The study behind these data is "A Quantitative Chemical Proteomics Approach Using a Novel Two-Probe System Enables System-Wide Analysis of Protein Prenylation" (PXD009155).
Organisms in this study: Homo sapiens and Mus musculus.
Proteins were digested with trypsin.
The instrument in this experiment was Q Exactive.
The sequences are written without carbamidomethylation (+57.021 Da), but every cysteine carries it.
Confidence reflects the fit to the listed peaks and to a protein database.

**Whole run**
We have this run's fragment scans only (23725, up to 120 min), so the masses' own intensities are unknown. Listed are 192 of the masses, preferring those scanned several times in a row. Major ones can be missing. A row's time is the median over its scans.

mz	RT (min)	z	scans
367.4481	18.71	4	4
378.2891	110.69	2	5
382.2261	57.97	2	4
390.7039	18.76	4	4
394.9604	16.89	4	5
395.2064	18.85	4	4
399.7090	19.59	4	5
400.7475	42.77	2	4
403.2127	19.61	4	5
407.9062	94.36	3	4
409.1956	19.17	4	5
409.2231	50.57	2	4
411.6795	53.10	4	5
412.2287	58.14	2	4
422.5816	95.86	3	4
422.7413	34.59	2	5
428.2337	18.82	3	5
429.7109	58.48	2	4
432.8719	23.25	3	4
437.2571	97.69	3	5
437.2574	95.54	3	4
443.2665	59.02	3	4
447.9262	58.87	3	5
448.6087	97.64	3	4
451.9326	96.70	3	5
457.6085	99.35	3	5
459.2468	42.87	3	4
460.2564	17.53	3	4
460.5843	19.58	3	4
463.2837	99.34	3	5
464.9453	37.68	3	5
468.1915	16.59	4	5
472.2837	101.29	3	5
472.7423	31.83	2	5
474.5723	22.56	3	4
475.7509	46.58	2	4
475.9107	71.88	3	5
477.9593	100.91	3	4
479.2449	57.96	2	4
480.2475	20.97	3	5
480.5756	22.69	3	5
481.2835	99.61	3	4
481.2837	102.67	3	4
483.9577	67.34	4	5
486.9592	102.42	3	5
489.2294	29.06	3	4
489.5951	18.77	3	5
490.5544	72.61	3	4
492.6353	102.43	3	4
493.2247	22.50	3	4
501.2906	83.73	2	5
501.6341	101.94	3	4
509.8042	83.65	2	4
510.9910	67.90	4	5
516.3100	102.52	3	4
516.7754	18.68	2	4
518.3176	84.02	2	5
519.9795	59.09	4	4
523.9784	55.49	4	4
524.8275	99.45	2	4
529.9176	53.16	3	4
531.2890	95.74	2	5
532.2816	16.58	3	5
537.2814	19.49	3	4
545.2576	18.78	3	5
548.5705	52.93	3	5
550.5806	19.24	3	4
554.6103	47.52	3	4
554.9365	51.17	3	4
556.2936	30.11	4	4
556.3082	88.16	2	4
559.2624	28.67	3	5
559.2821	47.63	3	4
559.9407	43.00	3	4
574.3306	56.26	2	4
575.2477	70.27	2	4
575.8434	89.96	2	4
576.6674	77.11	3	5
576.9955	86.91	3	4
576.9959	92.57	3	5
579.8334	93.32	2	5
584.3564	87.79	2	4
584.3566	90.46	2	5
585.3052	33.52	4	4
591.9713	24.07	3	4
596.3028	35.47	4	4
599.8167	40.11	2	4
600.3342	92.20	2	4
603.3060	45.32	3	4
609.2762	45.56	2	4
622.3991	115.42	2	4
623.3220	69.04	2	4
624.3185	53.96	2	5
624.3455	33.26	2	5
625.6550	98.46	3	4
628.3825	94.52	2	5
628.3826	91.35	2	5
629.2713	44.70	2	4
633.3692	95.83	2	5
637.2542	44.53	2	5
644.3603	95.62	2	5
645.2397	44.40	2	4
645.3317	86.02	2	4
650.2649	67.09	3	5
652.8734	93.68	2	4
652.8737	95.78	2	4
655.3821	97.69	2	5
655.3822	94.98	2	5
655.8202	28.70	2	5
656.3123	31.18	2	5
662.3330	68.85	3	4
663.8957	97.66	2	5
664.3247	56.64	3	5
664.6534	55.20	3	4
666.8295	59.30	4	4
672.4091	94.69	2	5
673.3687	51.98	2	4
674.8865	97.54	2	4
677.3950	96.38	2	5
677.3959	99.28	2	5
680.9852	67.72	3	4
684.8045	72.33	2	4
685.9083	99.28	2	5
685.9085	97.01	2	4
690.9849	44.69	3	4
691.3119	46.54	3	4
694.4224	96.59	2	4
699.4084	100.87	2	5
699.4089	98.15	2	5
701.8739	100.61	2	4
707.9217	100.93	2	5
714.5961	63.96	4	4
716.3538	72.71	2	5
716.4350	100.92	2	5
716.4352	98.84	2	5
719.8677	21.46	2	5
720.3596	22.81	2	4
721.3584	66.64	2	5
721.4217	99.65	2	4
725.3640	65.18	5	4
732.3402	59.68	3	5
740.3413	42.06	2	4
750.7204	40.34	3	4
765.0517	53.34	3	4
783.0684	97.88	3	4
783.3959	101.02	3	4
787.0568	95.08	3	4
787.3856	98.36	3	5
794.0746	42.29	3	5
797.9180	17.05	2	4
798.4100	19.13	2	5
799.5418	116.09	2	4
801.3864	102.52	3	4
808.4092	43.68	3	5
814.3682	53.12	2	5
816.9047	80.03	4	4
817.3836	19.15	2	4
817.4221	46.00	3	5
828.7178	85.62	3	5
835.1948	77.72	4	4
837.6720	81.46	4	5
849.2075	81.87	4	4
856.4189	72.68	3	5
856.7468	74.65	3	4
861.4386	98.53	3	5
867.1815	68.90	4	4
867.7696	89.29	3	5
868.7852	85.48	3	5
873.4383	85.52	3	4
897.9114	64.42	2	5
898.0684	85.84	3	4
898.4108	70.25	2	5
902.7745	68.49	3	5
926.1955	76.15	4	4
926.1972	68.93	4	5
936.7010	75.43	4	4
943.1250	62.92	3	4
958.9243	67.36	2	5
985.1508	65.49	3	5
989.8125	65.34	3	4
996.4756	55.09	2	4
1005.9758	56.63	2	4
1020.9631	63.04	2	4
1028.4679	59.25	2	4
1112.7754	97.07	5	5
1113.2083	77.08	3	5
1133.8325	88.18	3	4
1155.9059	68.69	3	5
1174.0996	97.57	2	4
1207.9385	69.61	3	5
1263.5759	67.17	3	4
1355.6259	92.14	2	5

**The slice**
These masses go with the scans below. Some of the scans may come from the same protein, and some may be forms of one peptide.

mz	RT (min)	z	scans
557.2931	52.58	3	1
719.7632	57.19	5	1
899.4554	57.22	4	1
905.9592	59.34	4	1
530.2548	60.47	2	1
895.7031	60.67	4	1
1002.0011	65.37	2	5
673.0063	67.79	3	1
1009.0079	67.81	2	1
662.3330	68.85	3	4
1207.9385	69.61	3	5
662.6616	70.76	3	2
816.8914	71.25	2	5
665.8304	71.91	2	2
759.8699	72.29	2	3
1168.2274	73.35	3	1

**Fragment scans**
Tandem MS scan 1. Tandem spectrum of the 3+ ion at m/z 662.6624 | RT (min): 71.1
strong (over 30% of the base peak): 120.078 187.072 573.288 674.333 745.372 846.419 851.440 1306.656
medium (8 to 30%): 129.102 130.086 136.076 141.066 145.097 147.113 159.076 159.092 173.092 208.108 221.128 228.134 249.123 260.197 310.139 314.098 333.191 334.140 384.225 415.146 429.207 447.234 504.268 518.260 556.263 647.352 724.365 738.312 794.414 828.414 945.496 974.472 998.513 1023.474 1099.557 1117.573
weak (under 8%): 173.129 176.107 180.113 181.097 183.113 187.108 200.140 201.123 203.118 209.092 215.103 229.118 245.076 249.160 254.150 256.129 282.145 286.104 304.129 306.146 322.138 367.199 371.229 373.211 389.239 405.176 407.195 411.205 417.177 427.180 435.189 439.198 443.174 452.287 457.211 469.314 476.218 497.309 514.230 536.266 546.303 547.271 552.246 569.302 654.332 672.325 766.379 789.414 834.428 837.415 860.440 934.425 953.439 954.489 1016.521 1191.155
Ions assigned: 147.113: y1 +K; 260.197: y2 +I; 389.239: y3 +E; 573.288: y5 +SN[Ammonia-loss]; 674.333: y6 +T; 745.372: y7 +A; 846.419: y8 +T; 945.496: y9 +V; 1016.521: y10 +A; 1117.573: y11 +T; 187.072: b2 +GE; 334.140: b3 +F; 435.189: b4 +T; 129.102: y1-H2O; 130.086: y1-NH3; 371.229: y3-H2O; 556.263: y5-NH3; 828.414: y8-H2O; 998.513: y10-H2O; 1099.557: y11-H2O; 417.177: b4-H2O; 738.312: b7-H2O; 1023.474: b10-H2O; 159.076: a2; 306.146: a3; 407.195: a4; 145.097: TA-CO internal; 173.092: TA internal; 173.129: VT-CO internal; 183.113: VT-H2O internal; 201.123: VT internal; 221.128: FT-CO internal; 249.123: FT internal; 286.104: TSN[Ammonia-loss] internal; 304.129: GTY-H2O internal; 314.098: SN[Ammonia-loss]E internal; 322.138: GTY internal; 415.146: TSN[Ammonia-loss]E internal; 427.180: SN[Ammonia-loss]EI internal; 136.076: Y immonium
Call: GEFTGTYITAVTATSN[Ammonia-loss]EIK
Reliability: moderate, 75%
Alternative assignments: something else (very weak, 25%)
Protein: Avidin (AVD, P02701, Gallus gallus), a common contaminant, if the peptide is right

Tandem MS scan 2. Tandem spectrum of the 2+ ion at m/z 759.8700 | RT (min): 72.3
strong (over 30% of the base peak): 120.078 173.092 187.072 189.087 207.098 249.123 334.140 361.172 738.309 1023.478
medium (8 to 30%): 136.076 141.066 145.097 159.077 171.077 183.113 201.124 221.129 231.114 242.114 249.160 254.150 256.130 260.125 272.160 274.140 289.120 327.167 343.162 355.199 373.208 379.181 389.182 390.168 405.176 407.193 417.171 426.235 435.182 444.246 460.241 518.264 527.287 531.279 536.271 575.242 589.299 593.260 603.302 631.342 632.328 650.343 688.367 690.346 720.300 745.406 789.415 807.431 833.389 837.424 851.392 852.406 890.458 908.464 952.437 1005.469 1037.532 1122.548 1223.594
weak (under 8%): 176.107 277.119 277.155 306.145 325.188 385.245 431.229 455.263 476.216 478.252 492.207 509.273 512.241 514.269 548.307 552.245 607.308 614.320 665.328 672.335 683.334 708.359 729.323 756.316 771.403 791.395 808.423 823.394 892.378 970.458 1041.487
Ions assigned: 207.098: y2 +TS; 379.181: y4 +TA; 478.252: y5 +V; 650.343: y7 +TA; 187.072: b2 +GE; 334.140: b3 +F; 435.182: b4 +T; 492.207: b5 +G; 593.260: b6 +T; 756.316: b7 +Y; 970.458: b9 +IT; 1041.487: b10 +A; 189.087: y2-H2O; 260.125: y3-H2O; 361.172: y4-H2O; 460.241: y5-H2O; 531.279: y6-H2O; 632.328: y7-H2O; 745.406: y8-H2O; 908.464: y9-H2O; 417.171: b4-H2O; 575.242: b6-H2O; 738.309: b7-H2O; 851.392: b8-H2O; 952.437: b9-H2O; 1023.478: b10-H2O; 1122.548: b11-H2O; 1223.594: b12-H2O; 159.077: a2; 306.145: a3; 407.193: a4; 145.097: TA-CO internal; 173.092: TA internal; 183.113: VT-H2O internal; 201.124: VT internal; 221.129: FT-CO internal; 231.114: FT-H2O internal; 249.123: FT internal; 249.160: YI-CO internal; 254.150: TAV-H2O internal; 256.130: TAT-H2O internal; 272.160: TAV internal; 274.140: TAT internal; 277.119: EF internal; 277.155: YI internal; 373.208: TAVT internal; 385.245: ITAV internal; 120.078: F immonium; 136.076: Y immonium
Call: GEFTGTYITAVTATS
Reliability: very strong, 99%
Protein: Avidin (AVD, P02701, Gallus gallus), a common contaminant

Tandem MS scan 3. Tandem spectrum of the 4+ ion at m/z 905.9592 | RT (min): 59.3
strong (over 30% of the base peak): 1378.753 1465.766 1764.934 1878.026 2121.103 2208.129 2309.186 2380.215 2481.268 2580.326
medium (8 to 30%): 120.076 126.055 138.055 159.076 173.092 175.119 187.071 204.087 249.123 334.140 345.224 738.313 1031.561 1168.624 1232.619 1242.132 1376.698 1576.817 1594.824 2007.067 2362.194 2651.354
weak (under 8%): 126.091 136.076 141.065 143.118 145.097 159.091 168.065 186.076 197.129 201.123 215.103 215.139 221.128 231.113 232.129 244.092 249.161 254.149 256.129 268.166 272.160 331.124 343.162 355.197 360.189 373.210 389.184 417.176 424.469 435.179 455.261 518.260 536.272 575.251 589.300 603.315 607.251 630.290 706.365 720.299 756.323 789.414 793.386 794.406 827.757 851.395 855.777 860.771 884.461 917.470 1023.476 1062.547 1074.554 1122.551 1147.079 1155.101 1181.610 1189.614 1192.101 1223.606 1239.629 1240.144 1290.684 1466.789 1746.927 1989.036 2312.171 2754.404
Compared with scan 2, this peptide measures about 2102.08 Da heavier. Recurring here: scan 2's b2, b3, b4 and b7. Shifted by that mass: scan 2's y2 to 2309.186 (y20 here), y4 to 2481.268 (y22 here), y5 to 2580.326 (y23 here).
Ions assigned: 175.119: y1 +R; 1031.561: y9; 1168.624: y10 +H; 1378.753: y12 +PL; 1465.766: y13 +S; 1594.824: y14 +E; 1764.934: y15 +K[Acetyl]; 1878.026: y16 +I; 2007.067: y17 +E; 2121.103: y18 +N; 2208.129: y19 +S; 2309.186: y20 +T; 1155.101: y20++; 2380.215: y21 +A; 2481.268: y22 +T; 827.757: y22+++; 2580.326: y23 +V; 1290.684: y23++; 860.771: y23+++; 2651.354: y24 +A; 884.461: y24+++; 1376.698: y25++ +T; 187.071: b2 +GE; 334.140: b3 +F; 435.179: b4 +T; 756.323: b7 +GTY; 1576.817: y14-H2O; 789.414: y14-NH3++; 1746.927: y15-H2O; 1989.036: y17-H2O; 2362.194: y21-H2O; 1181.610: y21-H2O++; 1232.619: y22-NH3++; 417.176: b4-H2O; 575.251: b6-H2O; 738.313: b7-H2O; 851.395: b8-H2O; 1023.476: b10-H2O; 1122.551: b11-H2O; 1223.606: b12-H2O; 159.076: a2; 145.097: TA-CO internal; 173.092: TA internal; 197.129: IT-H2O internal; 201.123: VT internal; 215.139: IT internal; 221.128: FT-CO internal; 231.113: FT-H2O internal; 244.092: NE internal; 249.123: FT internal; 254.149: TAV-H2O internal; 272.160: TAV internal; 331.124: SNE internal; 373.210: TAVT internal; 126.091: K(ac)-NH3 immonium; 136.076: Y immonium; 143.118: K(ac) immonium
Call: GEFTGTYITAVTATSNEIK[Acetyl]ESPLHGTQNTINKR
Reliability: strong, 90%
Protein: Avidin (AVD, P02701, Gallus gallus), a common contaminant

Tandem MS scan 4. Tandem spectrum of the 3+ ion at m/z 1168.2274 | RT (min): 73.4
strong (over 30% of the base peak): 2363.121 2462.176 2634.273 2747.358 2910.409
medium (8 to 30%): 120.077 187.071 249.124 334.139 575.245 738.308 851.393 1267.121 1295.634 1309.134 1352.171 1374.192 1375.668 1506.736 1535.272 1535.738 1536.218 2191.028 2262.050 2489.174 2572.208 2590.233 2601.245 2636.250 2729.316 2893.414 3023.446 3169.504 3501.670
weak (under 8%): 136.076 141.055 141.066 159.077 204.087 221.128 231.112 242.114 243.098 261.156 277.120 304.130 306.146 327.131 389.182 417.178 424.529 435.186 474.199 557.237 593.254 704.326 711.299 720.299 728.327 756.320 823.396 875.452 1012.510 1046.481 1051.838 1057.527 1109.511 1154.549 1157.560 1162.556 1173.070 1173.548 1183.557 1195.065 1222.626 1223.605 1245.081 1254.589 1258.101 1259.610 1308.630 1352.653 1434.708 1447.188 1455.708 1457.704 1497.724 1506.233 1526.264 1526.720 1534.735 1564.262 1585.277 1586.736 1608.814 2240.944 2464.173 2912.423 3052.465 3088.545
Compared with scan 2, the neutral mass is about 1983.93 Da heavier. Recurring here: scan 2's b2, b3, b4, b6 and b7. Moved by the same mass: that scan's y2 to 2191.028 (y19 here), y4 to 2363.121 (y21 here), y5 to 2462.176 (y22 here), y7 to 2634.273 (y24 here).
Ions assigned: 261.156: y2 +NK; 875.452: y8; 1012.510: y9 +H; 2191.028: y19; 2262.050: y20 +A; 2363.121: y21 +T; 2462.176: y22 +V; 1267.121: y23++ +A; 2634.273: y24 +T; 2747.358: y25 +I; 1374.192: y25++; 2910.409: y26 +Y; 1455.708: y26++; 1506.233: y27++ +T; 1534.735: y28++ +G; 3169.504: y29 +T; 1585.277: y29++; 187.071: b2 +GE; 334.139: b3 +F; 435.186: b4 +T; 593.254: b6 +GT; 756.320: b7 +Y; 1057.527: b20++; 1457.704: b27++; 1173.070: y21-H2O++; 1173.548: y21-NH3++; 1258.101: y23-H2O++; 1308.630: y24-H2O++; 1309.134: y24-NH3++; 2729.316: y25-H2O; 2893.414: y26-NH3; 1447.188: y26-NH3++; 1497.724: y27-NH3++; 1526.264: y28-NH3++; 417.178: b4-H2O; 474.199: b5-H2O; 575.245: b6-H2O; 738.308: b7-H2O; 851.393: b8-H2O; 1223.605: b12-H2O; 159.077: a2; 306.146: a3; 728.327: a7; 1162.556: precursor-NH3+++; 221.128: FT-CO internal; 231.112: FT-H2O internal; 249.124: FT internal; 277.120: EF internal; 136.076: Y immonium; 1506.736: y27++ M+1
Call: GEFTGTYITAVTATSNEIKES[Phospho]PLHGTQNTINK
Reliability: moderate, 80%
Alternative assignments: something else (very weak, 20%)
Protein: Avidin (AVD, P02701, Gallus gallus), a common contaminant, if the peptide is right

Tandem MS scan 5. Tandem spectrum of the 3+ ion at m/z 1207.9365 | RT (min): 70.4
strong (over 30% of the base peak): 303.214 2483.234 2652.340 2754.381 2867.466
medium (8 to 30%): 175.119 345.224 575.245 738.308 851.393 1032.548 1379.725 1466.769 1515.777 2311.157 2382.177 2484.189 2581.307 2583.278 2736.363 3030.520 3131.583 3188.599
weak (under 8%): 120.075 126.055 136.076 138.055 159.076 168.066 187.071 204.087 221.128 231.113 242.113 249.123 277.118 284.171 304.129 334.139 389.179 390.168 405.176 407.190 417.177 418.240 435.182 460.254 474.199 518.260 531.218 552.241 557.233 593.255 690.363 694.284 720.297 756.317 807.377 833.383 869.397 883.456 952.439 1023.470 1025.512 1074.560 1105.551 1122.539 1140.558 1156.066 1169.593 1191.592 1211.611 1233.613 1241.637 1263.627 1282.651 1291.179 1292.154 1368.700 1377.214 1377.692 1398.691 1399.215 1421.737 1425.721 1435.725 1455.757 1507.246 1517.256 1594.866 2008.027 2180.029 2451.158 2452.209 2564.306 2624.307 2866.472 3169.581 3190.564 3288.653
Ions assigned: 175.119: y1 +R; 460.254: y3 +NK[Carbamyl]; 1074.560: y9; 1211.611: y10 +H; 1421.737: y12 +PL; 883.456: y15++ +KES; 2008.027: y17 +EI; 1241.637: y22++; 2581.307: y23 +V; 1291.179: y23++; 2652.340: y24 +A; 1377.214: y25++ +T; 2866.472: y26 +I; 3288.653: y30; 187.071: b2 +GE; 334.139: b3 +F; 435.182: b4 +T; 593.255: b6 +GT; 756.317: b7 +Y; 869.397: b8 +I; 1140.558: b11 +TAV; 2564.306: y23-NH3; 1282.651: y23-NH3++; 2736.363: y25-NH3; 1368.700: y25-NH3++; 3169.581: y29-H2O; 417.177: b4-H2O; 474.199: b5-H2O; 575.245: b6-H2O; 738.308: b7-H2O; 851.393: b8-H2O; 952.439: b9-H2O; 1023.470: b10-H2O; 1122.539: b11-H2O; 159.076: a2; 407.190: a4; 136.076: Y immonium
Call: GEFTGTYITAVTATSNEIKESPLHGTQNTINK[Carbamyl]R
Reliability: very weak, 30%
Alternative assignments: something else (moderate, 70%)
Protein: Avidin (AVD, P02701, Gallus gallus), a common contaminant, if the peptide is right

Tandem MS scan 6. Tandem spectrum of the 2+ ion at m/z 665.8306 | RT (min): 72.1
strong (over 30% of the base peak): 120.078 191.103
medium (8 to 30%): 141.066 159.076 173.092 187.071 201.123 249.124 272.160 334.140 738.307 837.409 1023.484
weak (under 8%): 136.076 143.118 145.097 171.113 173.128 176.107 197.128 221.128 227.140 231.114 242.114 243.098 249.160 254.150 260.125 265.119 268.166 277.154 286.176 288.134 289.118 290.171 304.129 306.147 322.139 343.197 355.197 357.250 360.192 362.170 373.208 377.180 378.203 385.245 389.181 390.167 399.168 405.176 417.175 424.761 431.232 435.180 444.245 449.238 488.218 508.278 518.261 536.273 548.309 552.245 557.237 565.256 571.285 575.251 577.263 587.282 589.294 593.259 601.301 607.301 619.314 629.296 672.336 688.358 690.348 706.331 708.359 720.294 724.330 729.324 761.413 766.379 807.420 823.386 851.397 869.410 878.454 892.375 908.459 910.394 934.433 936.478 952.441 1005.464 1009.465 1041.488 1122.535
Relative to scan 2, this peptide measures about 188.08 Da lighter. The peaks in common include scan 2's b2, b3, b6 and b10. Shifted by that mass: scan 2's y4 to 191.103 (y2 here), y5 to 290.171 (y3 here).
Ions assigned: 191.103: y2 +TA; 290.171: y3 +V; 187.071: b2 +GE; 334.140: b3 +F; 593.259: b6 +TGT; 869.410: b8 +YI; 1041.488: b10 +TA; 173.092: y2-H2O; 272.160: y3-H2O; 343.197: y4-H2O; 444.245: y5-H2O; 878.454: y9-H2O; 417.175: b4-H2O; 575.251: b6-H2O; 738.307: b7-H2O; 851.397: b8-H2O; 952.441: b9-H2O; 1023.484: b10-H2O; 159.076: a2; 306.147: a3; 143.118: AV-CO internal; 171.113: AV internal; 173.128: VT-CO internal; 201.123: VT internal; 221.128: FT-CO internal; 231.114: FT-H2O internal; 242.114: TGT-H2O internal; 249.124: FT internal; 249.160: YI-CO internal; 260.125: TGT internal; 265.119: TY internal; 268.166: ITA-H2O internal; 277.154: YI internal; 286.176: ITA internal; 304.129: GTY-H2O internal; 322.139: GTY internal; 360.192: TYI-H2O internal; 373.208: TAVT internal; 378.203: TYI internal; 385.245: ITAV internal; 449.238: YITA internal; 136.076: Y immonium
Call: GEFTGTYITAVTA
Reliability: very strong, 99%
Protein: Avidin (AVD, P02701, Gallus gallus), a common contaminant

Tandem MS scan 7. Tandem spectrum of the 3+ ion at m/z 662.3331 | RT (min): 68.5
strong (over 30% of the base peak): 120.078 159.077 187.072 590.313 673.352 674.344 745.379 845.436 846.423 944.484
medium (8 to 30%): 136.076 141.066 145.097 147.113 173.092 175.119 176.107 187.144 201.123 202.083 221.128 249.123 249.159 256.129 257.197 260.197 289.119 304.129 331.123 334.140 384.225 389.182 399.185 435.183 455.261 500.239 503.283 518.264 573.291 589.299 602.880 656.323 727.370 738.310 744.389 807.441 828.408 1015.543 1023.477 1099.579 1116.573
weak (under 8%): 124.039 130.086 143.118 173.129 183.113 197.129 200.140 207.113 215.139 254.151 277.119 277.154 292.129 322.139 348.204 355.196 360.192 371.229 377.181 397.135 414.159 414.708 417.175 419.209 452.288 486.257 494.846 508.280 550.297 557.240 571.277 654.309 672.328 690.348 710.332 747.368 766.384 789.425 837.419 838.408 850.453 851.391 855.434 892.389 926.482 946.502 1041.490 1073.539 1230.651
Compared with scan 2, this peptide measures about 466.25 Da heavier. Shared peaks include scan 2's b2, b3 and b10. Moved by the same mass: scan 2's y2 to 673.352 (y6 here), y4 to 845.436 (y8 here).
Ions assigned: 147.113: y1 +K; 260.197: y2 +I; 503.283: y4 +NE; 590.313: y5 +S; 673.352: y6 +T[Dehydrated]; 744.389: y7 +A; 845.436: y8 +T; 1015.543: y10 +AV; 508.280: y10++; 187.072: b2 +GE; 334.140: b3 +F; 1041.490: b10; 130.086: y1-NH3; 371.229: y3-H2O; 486.257: y4-NH3; 573.291: y5-NH3; 727.370: y7-NH3; 828.408: y8-NH3; 414.708: y8-NH3++; 417.175: b4-H2O; 738.310: b7-H2O; 851.391: b8-H2O; 1023.477: b10-H2O; 159.077: a2; 145.097: TA-CO internal; 173.092: TA internal; 173.129: VT-CO internal; 183.113: VT-H2O internal; 187.144: IT-CO internal; 197.129: IT-H2O internal; 201.123: VT internal; 202.083: SN internal; 215.139: IT internal; 221.128: FT-CO internal; 249.123: FT internal; 249.159: YI-CO internal; 256.129: TAT[Dehydrated] internal; 277.119: EF internal; 277.154: YI internal; 304.129: GTY-H2O internal; 322.139: GTY internal; 331.123: SNE internal; 355.196: VTAT[Dehydrated] internal; 136.076: Y immonium
Call: GEFTGTYITAVTAT[Dehydrated]SNEIK
Reliability: strong, 90%
Protein: Avidin (AVD, P02701, Gallus gallus), a common contaminant

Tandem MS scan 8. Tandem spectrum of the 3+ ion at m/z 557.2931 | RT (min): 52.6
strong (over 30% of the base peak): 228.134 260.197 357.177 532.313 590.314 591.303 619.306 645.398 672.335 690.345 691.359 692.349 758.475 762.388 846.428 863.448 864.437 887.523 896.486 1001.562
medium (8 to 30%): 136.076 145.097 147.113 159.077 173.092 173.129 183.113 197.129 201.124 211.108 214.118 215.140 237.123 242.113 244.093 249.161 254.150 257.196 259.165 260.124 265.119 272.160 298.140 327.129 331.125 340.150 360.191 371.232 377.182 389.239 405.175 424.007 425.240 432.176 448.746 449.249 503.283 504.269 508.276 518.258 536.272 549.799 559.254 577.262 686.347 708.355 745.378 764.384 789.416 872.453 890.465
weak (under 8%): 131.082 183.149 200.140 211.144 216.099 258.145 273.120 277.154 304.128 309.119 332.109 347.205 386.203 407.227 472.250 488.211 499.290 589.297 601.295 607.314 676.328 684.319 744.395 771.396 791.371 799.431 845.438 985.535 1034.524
Against scan 7, this peptide measures about 315.12 Da lighter. Recurring here: scan 7's y1, y2, y4 and y5.
Ions assigned: 147.113: y1 +K; 260.197: y2 +I; 389.239: y3 +E; 503.283: y4 +N; 590.314: y5 +S; 691.359: y6 +T; 863.448: y8 +TA; 159.077: b2 +TG; 260.124: b3 +T; 536.272: b5 +YI; 708.355: b7 +TA; 371.232: y3-H2O; 744.395: y7-H2O; 745.378: y7-NH3; 845.438: y8-H2O; 846.428: y8-NH3; 508.276: y10-H2O++; 242.113: b3-H2O; 405.175: b4-H2O; 518.258: b5-H2O; 619.306: b6-H2O; 690.345: b7-H2O; 789.416: b8-H2O; 890.465: b9-H2O; 131.082: a2; 254.150: TAV-H2O internal; 272.160: TAV internal; 331.125: SNE internal; 357.177: NEI internal; 136.076: Y immonium
Call: TGTYITAVTATSNEIK
Reliability: very strong, 99%
Protein: Avidin (AVD, P02701, Gallus gallus), a common contaminant

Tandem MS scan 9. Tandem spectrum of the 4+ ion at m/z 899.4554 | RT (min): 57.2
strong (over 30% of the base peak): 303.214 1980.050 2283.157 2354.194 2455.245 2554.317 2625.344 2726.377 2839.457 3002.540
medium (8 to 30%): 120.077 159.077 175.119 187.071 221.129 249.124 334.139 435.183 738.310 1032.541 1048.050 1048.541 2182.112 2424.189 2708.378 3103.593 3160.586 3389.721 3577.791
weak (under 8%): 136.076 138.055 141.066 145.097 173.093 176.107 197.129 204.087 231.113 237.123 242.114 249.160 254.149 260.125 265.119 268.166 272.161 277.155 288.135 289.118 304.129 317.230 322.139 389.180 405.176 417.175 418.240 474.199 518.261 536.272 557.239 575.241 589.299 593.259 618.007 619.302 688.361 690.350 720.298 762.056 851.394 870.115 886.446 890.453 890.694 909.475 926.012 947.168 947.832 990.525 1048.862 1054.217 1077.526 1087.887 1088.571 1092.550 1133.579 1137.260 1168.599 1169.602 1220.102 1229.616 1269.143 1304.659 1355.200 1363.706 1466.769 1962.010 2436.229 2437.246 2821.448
Ions assigned: 175.119: y1 +R; 303.214: y2 +K; 1168.599: y10; 618.007: y16+++; 1048.050: y18++ +NE; 2182.112: y19 +S; 2283.157: y20 +T; 2354.194: y21 +A; 2455.245: y22 +T; 2554.317: y23 +V; 2625.344: y24 +A; 2726.377: y25 +T; 1363.706: y25++; 909.475: y25+++; 2839.457: y26 +I; 947.168: y26+++; 3002.540: y27 +Y; 3103.593: y28 +T; 3160.586: y29 +G; 1054.217: y29+++; 1087.887: y30+++ +T; 187.071: b2 +GE; 334.139: b3 +F; 435.183: b4 +T; 593.259: b6 +GT; 1133.579: y20-NH3++; 2437.246: y22-H2O; 1269.143: y23-NH3++; 1304.659: y24-NH3++; 2708.378: y25-H2O; 1355.200: y25-NH3++; 2821.448: y26-H2O; 417.175: b4-H2O; 474.199: b5-H2O; 575.241: b6-H2O; 738.310: b7-H2O; 851.394: b8-H2O; 159.077: a2; 145.097: TA-CO internal; 173.093: TA internal; 221.129: FT-CO internal; 231.113: FT-H2O internal; 237.123: TY-CO internal; 242.114: TGT-H2O internal; 249.124: FT internal; 249.160: YI-CO internal; 254.149: TAV-H2O internal; 260.125: TGT internal; 265.119: TY internal; 272.161: TAV internal; 277.155: YI internal; 304.129: GTY-H2O internal; 322.139: GTY internal; 136.076: Y immonium
Call: GEFTGTYITAVTATSNEIKESP[Oxidation]LHGTQNTINKR
Reliability: weak, 40%
Alternative assignments: GEFTGTYITAVTATSNEIKESPLH[Oxidation]GTQNTINKR (very weak, 20%); something else (weak, 40%)
Same sequence; the site is what is uncertain.
Protein: Avidin (AVD, P02701, Gallus gallus), a common contaminant, if the peptide is right

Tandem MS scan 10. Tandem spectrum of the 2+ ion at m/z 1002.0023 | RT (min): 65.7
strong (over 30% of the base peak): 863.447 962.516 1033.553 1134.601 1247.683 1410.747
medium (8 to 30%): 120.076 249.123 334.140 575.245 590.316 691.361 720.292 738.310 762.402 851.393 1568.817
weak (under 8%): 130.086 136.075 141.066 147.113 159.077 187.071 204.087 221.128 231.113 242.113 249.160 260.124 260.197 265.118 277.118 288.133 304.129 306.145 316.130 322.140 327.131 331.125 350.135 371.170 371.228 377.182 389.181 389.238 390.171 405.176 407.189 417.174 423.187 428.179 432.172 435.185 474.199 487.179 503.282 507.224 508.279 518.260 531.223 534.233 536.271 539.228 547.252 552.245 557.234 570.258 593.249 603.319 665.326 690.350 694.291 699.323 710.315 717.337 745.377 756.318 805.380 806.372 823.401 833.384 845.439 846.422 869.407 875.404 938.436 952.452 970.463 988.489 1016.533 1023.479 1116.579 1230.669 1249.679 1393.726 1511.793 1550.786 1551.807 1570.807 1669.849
Relative to scan 7, this peptide measures about 18.01 Da heavier. The peaks in common include that scan's b2, b3, y1, y2, y4 and y5. Shifted by that mass: that scan's y6 to 691.361, y7 to 762.402, y8 to 863.447, y10 to 1033.553.
Ions assigned: 147.113: y1 +K; 260.197: y2 +I; 389.238: y3 +E; 503.282: y4 +N; 590.316: y5 +S; 691.361: y6 +T; 762.402: y7 +A; 863.447: y8 +T; 962.516: y9 +V; 1033.553: y10 +A; 1134.601: y11 +T; 1247.683: y12 +I; 1410.747: y13 +Y; 1511.793: y14 +T; 1568.817: y15 +G; 1669.849: y16 +T; 187.071: b2 +GE; 334.140: b3 +F; 435.185: b4 +T; 756.318: b7 +GTY; 869.407: b8 +I; 130.086: y1-NH3; 371.228: y3-H2O; 745.377: y7-NH3; 845.439: y8-H2O; 846.422: y8-NH3; 1016.533: y10-NH3; 508.279: y10-H2O++; 1116.579: y11-H2O; 1393.726: y13-NH3; 316.130: b3-H2O; 417.174: b4-H2O; 474.199: b5-H2O; 575.245: b6-H2O; 738.310: b7-H2O; 851.393: b8-H2O; 1023.479: b10-H2O; 159.077: a2; 306.145: a3; 407.189: a4; 221.128: FT-CO internal; 231.113: FT-H2O internal; 242.113: TGT-H2O internal; 249.123: FT internal; 260.124: TGT internal; 265.118: TY internal; 277.118: EF internal; 304.129: GTY-H2O internal; 322.140: GTY internal; 331.125: SNE internal; 423.187: TGTY internal; 432.172: TSNE internal; 136.075: Y immonium
Call: GEFTGTYITAVTATSNEIK
Reliability: very strong, 99%
Protein: Avidin (AVD, P02701, Gallus gallus), a common contaminant

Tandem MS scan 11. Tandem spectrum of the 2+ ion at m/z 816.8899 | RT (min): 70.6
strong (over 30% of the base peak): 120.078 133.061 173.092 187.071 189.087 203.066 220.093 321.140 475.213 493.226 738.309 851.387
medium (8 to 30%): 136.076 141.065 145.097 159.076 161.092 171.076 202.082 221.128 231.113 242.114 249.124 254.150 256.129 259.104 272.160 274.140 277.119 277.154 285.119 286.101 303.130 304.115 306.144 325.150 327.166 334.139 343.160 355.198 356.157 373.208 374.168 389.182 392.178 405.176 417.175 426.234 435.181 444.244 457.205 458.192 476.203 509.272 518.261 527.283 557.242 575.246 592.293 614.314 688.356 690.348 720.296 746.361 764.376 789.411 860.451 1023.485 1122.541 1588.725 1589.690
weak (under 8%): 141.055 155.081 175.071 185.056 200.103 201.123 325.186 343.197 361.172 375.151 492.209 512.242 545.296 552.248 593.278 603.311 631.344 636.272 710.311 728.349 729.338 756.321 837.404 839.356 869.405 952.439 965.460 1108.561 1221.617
Compared with scan 2, this peptide measures about 114.04 Da heavier. Shared peaks include that scan's b2, b3, b5 and b7. Moved by the same mass: scan 2's y2 to 321.140 (y3 here), y4 to 493.226 (y5 here), y5 to 592.293 (y6 here), y7 to 764.376 (y8 here).
Ions assigned: 133.061: y1 +N; 220.093: y2 +S; 321.140: y3 +T; 392.178: y4 +A; 493.226: y5 +T; 592.293: y6 +V; 764.376: y8 +TA; 187.071: b2 +GE; 334.139: b3 +F; 492.209: b5 +TG; 756.321: b7 +TY; 869.405: b8 +I; 202.082: y2-H2O; 203.066: y2-NH3; 303.130: y3-H2O; 304.115: y3-NH3; 374.168: y4-H2O; 375.151: y4-NH3; 475.213: y5-H2O; 476.203: y5-NH3; 746.361: y8-H2O; 417.175: b4-H2O; 575.246: b6-H2O; 738.309: b7-H2O; 851.387: b8-H2O; 952.439: b9-H2O; 1023.485: b10-H2O; 1122.541: b11-H2O; 159.076: a2; 306.144: a3; 145.097: TA-CO internal; 155.081: TA-H2O internal; 161.092: TS-CO internal; 171.076: TS-H2O internal; 173.092: TA internal; 189.087: TS internal; 201.123: VT internal; 221.128: FT-CO internal; 231.113: FT-H2O internal; 249.124: FT internal; 254.150: TAV-H2O internal; 256.129: TAT-H2O internal; 272.160: TAV internal; 274.140: TAT internal; 277.119: EF internal; 277.154: YI internal; 343.197: AVTA internal; 361.172: TATS internal; 373.208: TAVT internal; 136.076: Y immonium
Call: GEFTGTYITAVTATSN
Reliability: very strong, 99%
Protein: Avidin (AVD, P02701, Gallus gallus), a common contaminant

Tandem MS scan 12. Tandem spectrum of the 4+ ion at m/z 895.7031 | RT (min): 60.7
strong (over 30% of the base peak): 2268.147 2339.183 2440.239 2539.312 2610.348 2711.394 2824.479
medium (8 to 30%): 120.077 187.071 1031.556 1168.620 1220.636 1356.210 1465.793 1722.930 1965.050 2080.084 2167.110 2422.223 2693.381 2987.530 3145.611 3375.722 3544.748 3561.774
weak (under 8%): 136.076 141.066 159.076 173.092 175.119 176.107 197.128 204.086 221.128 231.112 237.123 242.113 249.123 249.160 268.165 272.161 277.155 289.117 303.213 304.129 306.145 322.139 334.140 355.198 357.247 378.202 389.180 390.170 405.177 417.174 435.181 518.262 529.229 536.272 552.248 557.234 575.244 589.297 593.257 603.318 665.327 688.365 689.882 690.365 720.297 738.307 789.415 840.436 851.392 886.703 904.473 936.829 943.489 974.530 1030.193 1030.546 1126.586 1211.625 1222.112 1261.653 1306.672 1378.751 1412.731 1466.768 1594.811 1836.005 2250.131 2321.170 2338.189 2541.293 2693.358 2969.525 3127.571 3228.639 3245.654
Relative to scan 3, the neutral mass is about 41.02 Da lighter. The peaks in common include that scan's b3, b4, y1, y9, y10, y12, y13 and y14. Moved by the same mass: scan 3's y18 to 2080.084, y19 to 2167.110, y20 to 2268.147, y21 to 2339.183, y22 to 2440.239.
Ions assigned: 175.119: y1 +R; 303.213: y2 +K; 974.530: y8; 1031.556: y9 +G; 1168.620: y10 +H; 1378.751: y12 +PL; 689.882: y12++; 1465.793: y13 +S; 1594.811: y14 +E; 1722.930: y15 +K; 1836.005: y16 +I; 1965.050: y17 +E; 2080.084: y18 +N[Deamidated]; 2167.110: y19 +S; 2268.147: y20 +T; 2339.183: y21 +A; 2440.239: y22 +T; 1220.636: y22++; 2539.312: y23 +V; 2610.348: y24 +A; 2711.394: y25 +T; 1356.210: y25++; 904.473: y25+++; 2824.479: y26 +I; 1412.731: y26++; 2987.530: y27 +Y; 1030.193: y28+++ +T; 3145.611: y29 +G; 187.071: b2 +GE; 334.140: b3 +F; 435.181: b4 +T; 593.257: b6 +GT; 789.415: y14-NH3++; 2250.131: y20-H2O; 2321.170: y21-H2O; 2422.223: y22-H2O; 1211.625: y22-H2O++; 1261.653: y23-NH3++; 2693.381: y25-H2O; 2969.525: y27-H2O; 3127.571: y29-H2O; 3228.639: y30-H2O; 3375.722: y31-H2O; 417.174: b4-H2O; 575.244: b6-H2O; 738.307: b7-H2O; 851.392: b8-H2O; 159.076: a2; 306.145: a3; 173.092: TA internal; 221.128: FT-CO internal; 231.112: FT-H2O internal; 249.123: FT internal; 249.160: YI-CO internal; 272.161: TAV internal; 277.155: YI internal; 304.129: GTY-H2O internal; 322.139: GTY internal; 378.202: TYI internal; 136.076: Y immonium
Call: GEFTGTYITAVTATSN[Deamidated]EIKESPLHGTQNTINKR
Reliability: strong, 95%
Protein: Avidin (AVD, P02701, Gallus gallus), a common contaminant

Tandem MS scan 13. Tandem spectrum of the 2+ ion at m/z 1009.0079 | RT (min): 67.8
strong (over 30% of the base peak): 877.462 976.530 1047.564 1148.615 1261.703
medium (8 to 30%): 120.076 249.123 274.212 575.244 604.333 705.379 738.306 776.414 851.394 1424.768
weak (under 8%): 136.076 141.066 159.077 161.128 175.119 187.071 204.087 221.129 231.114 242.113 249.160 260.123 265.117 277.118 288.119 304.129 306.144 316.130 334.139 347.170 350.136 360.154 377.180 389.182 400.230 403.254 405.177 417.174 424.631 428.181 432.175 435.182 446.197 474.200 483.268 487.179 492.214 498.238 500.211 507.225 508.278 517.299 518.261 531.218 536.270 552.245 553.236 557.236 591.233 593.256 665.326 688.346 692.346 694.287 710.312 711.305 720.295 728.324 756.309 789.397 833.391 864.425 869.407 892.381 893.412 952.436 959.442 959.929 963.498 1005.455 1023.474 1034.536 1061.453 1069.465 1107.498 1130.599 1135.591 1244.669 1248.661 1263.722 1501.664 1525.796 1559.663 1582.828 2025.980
Ions assigned: none made
Call: unassigned

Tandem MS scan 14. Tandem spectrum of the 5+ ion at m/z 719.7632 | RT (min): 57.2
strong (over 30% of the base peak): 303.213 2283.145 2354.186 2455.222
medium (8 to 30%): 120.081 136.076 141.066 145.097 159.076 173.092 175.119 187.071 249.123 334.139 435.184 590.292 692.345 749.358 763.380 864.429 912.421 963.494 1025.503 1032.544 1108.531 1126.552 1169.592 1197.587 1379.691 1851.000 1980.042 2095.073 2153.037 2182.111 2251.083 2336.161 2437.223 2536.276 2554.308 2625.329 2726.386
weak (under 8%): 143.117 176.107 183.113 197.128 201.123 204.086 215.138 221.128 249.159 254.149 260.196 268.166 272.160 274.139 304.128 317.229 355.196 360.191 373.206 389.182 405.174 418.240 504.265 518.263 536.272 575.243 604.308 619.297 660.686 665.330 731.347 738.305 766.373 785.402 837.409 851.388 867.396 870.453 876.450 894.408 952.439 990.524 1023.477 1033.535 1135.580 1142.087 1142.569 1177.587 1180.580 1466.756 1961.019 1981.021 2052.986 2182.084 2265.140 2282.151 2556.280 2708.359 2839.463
Ions assigned: none made
Call: not identified

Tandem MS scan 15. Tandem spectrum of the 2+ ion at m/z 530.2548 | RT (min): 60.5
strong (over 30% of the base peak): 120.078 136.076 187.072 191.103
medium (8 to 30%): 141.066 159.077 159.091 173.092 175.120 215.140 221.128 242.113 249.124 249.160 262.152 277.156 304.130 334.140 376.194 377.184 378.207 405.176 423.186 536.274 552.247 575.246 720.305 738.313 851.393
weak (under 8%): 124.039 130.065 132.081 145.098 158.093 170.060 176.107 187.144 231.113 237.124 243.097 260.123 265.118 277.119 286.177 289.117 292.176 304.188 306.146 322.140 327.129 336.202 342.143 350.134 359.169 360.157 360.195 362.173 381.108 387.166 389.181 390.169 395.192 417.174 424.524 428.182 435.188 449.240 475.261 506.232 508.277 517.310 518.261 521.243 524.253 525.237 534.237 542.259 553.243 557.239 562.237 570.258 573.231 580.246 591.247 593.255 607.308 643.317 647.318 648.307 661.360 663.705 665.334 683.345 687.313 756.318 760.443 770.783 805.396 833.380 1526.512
Relative to scan 6, this peptide measures about 271.15 Da lighter. Shared peaks include scan 6's b2, b3, b6 and y2.
Ions assigned: 191.103: y2 +TA; 304.188: y3 +I; 187.072: b2 +GE; 334.140: b3 +F; 435.188: b4 +T; 593.255: b6 +GT; 756.318: b7 +Y; 173.092: y2-H2O; 286.177: y3-H2O; 449.240: y4-H2O; 607.308: y6-H2O; 417.174: b4-H2O; 575.246: b6-H2O; 738.313: b7-H2O; 851.393: b8-H2O; 159.077: a2; 306.146: a3; 187.144: IT-CO internal; 215.140: IT internal; 221.128: FT-CO internal; 231.113: FT-H2O internal; 237.124: TY-CO internal; 242.113: TGT-H2O internal; 249.124: FT internal; 249.160: YI-CO internal; 260.123: TGT internal; 265.118: TY internal; 277.119: EF internal; 277.156: YI internal; 304.130: GTY-H2O internal; 322.140: GTY internal; 423.186: TGTY internal; 136.076: Y immonium
Call: GEFTGTYITA
Reliability: very strong, 99%
Protein: Avidin (AVD, P02701, Gallus gallus), a common contaminant

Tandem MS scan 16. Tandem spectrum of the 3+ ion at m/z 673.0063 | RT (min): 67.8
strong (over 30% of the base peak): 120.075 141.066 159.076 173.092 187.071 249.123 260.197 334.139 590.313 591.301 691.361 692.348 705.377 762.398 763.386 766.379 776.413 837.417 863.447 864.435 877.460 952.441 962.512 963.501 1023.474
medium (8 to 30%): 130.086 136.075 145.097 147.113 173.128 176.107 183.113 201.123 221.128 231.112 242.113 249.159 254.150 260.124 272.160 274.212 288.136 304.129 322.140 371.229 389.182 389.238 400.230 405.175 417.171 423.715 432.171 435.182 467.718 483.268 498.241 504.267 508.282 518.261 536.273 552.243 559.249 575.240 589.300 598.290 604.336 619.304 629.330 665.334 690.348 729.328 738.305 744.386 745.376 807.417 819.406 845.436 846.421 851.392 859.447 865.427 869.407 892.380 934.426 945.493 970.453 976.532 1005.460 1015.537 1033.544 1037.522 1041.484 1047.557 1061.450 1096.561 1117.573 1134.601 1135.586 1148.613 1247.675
Ions assigned: none made
Call: not identified

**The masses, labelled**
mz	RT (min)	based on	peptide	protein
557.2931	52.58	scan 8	TGTYITAVTATSNEIK	AVD of Gallus gallus, a contaminant
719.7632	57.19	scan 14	no label	-
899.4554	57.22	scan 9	GEFTGTYITAVTATSNEIKESP[Oxidation]LHGTQNTINKR (only a guess)	AVD of Gallus gallus, a contaminant, if the peptide is right
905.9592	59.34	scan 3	GEFTGTYITAVTATSNEIK[Acetyl]ESPLHGTQNTINKR	AVD of Gallus gallus, a contaminant
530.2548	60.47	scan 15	GEFTGTYITA	AVD of Gallus gallus, a contaminant
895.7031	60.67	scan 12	GEFTGTYITAVTATSN[Deamidated]EIKESPLHGTQNTINKR	AVD of Gallus gallus, a contaminant
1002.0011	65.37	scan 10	GEFTGTYITAVTATSNEIK	AVD of Gallus gallus, a contaminant
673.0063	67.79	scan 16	no label	-
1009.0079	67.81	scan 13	no label	-
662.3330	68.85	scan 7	GEFTGTYITAVTAT[Dehydrated]SNEIK	AVD of Gallus gallus, a contaminant
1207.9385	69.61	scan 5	GEFTGTYITAVTATSNEIKESPLHGTQNTINK[Carbamyl]R (only a guess)	AVD of Gallus gallus, a contaminant, if the peptide is right
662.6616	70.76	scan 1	GEFTGTYITAVTATSN[Ammonia-loss]EIK (uncertain)	AVD of Gallus gallus, a contaminant, if the peptide is right
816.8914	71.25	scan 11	GEFTGTYITAVTATSN	AVD of Gallus gallus, a contaminant
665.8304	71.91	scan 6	GEFTGTYITAVTA	AVD of Gallus gallus, a contaminant
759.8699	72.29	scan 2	GEFTGTYITAVTATS	AVD of Gallus gallus, a contaminant
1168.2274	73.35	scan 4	GEFTGTYITAVTATSNEIKES[Phospho]PLHGTQNTINK (uncertain)	AVD of Gallus gallus, a contaminant, if the peptide is right

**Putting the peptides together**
- Scans 2, 3, 6, 7, 8, 10, 11, 12 and 15: 7 peptides of Avidin (AVD, P02701, Gallus gallus), a common contaminant. These scans cover residues 51-83 of its 152 residues. Scans 1, 4, 5 and 9 may belong here too.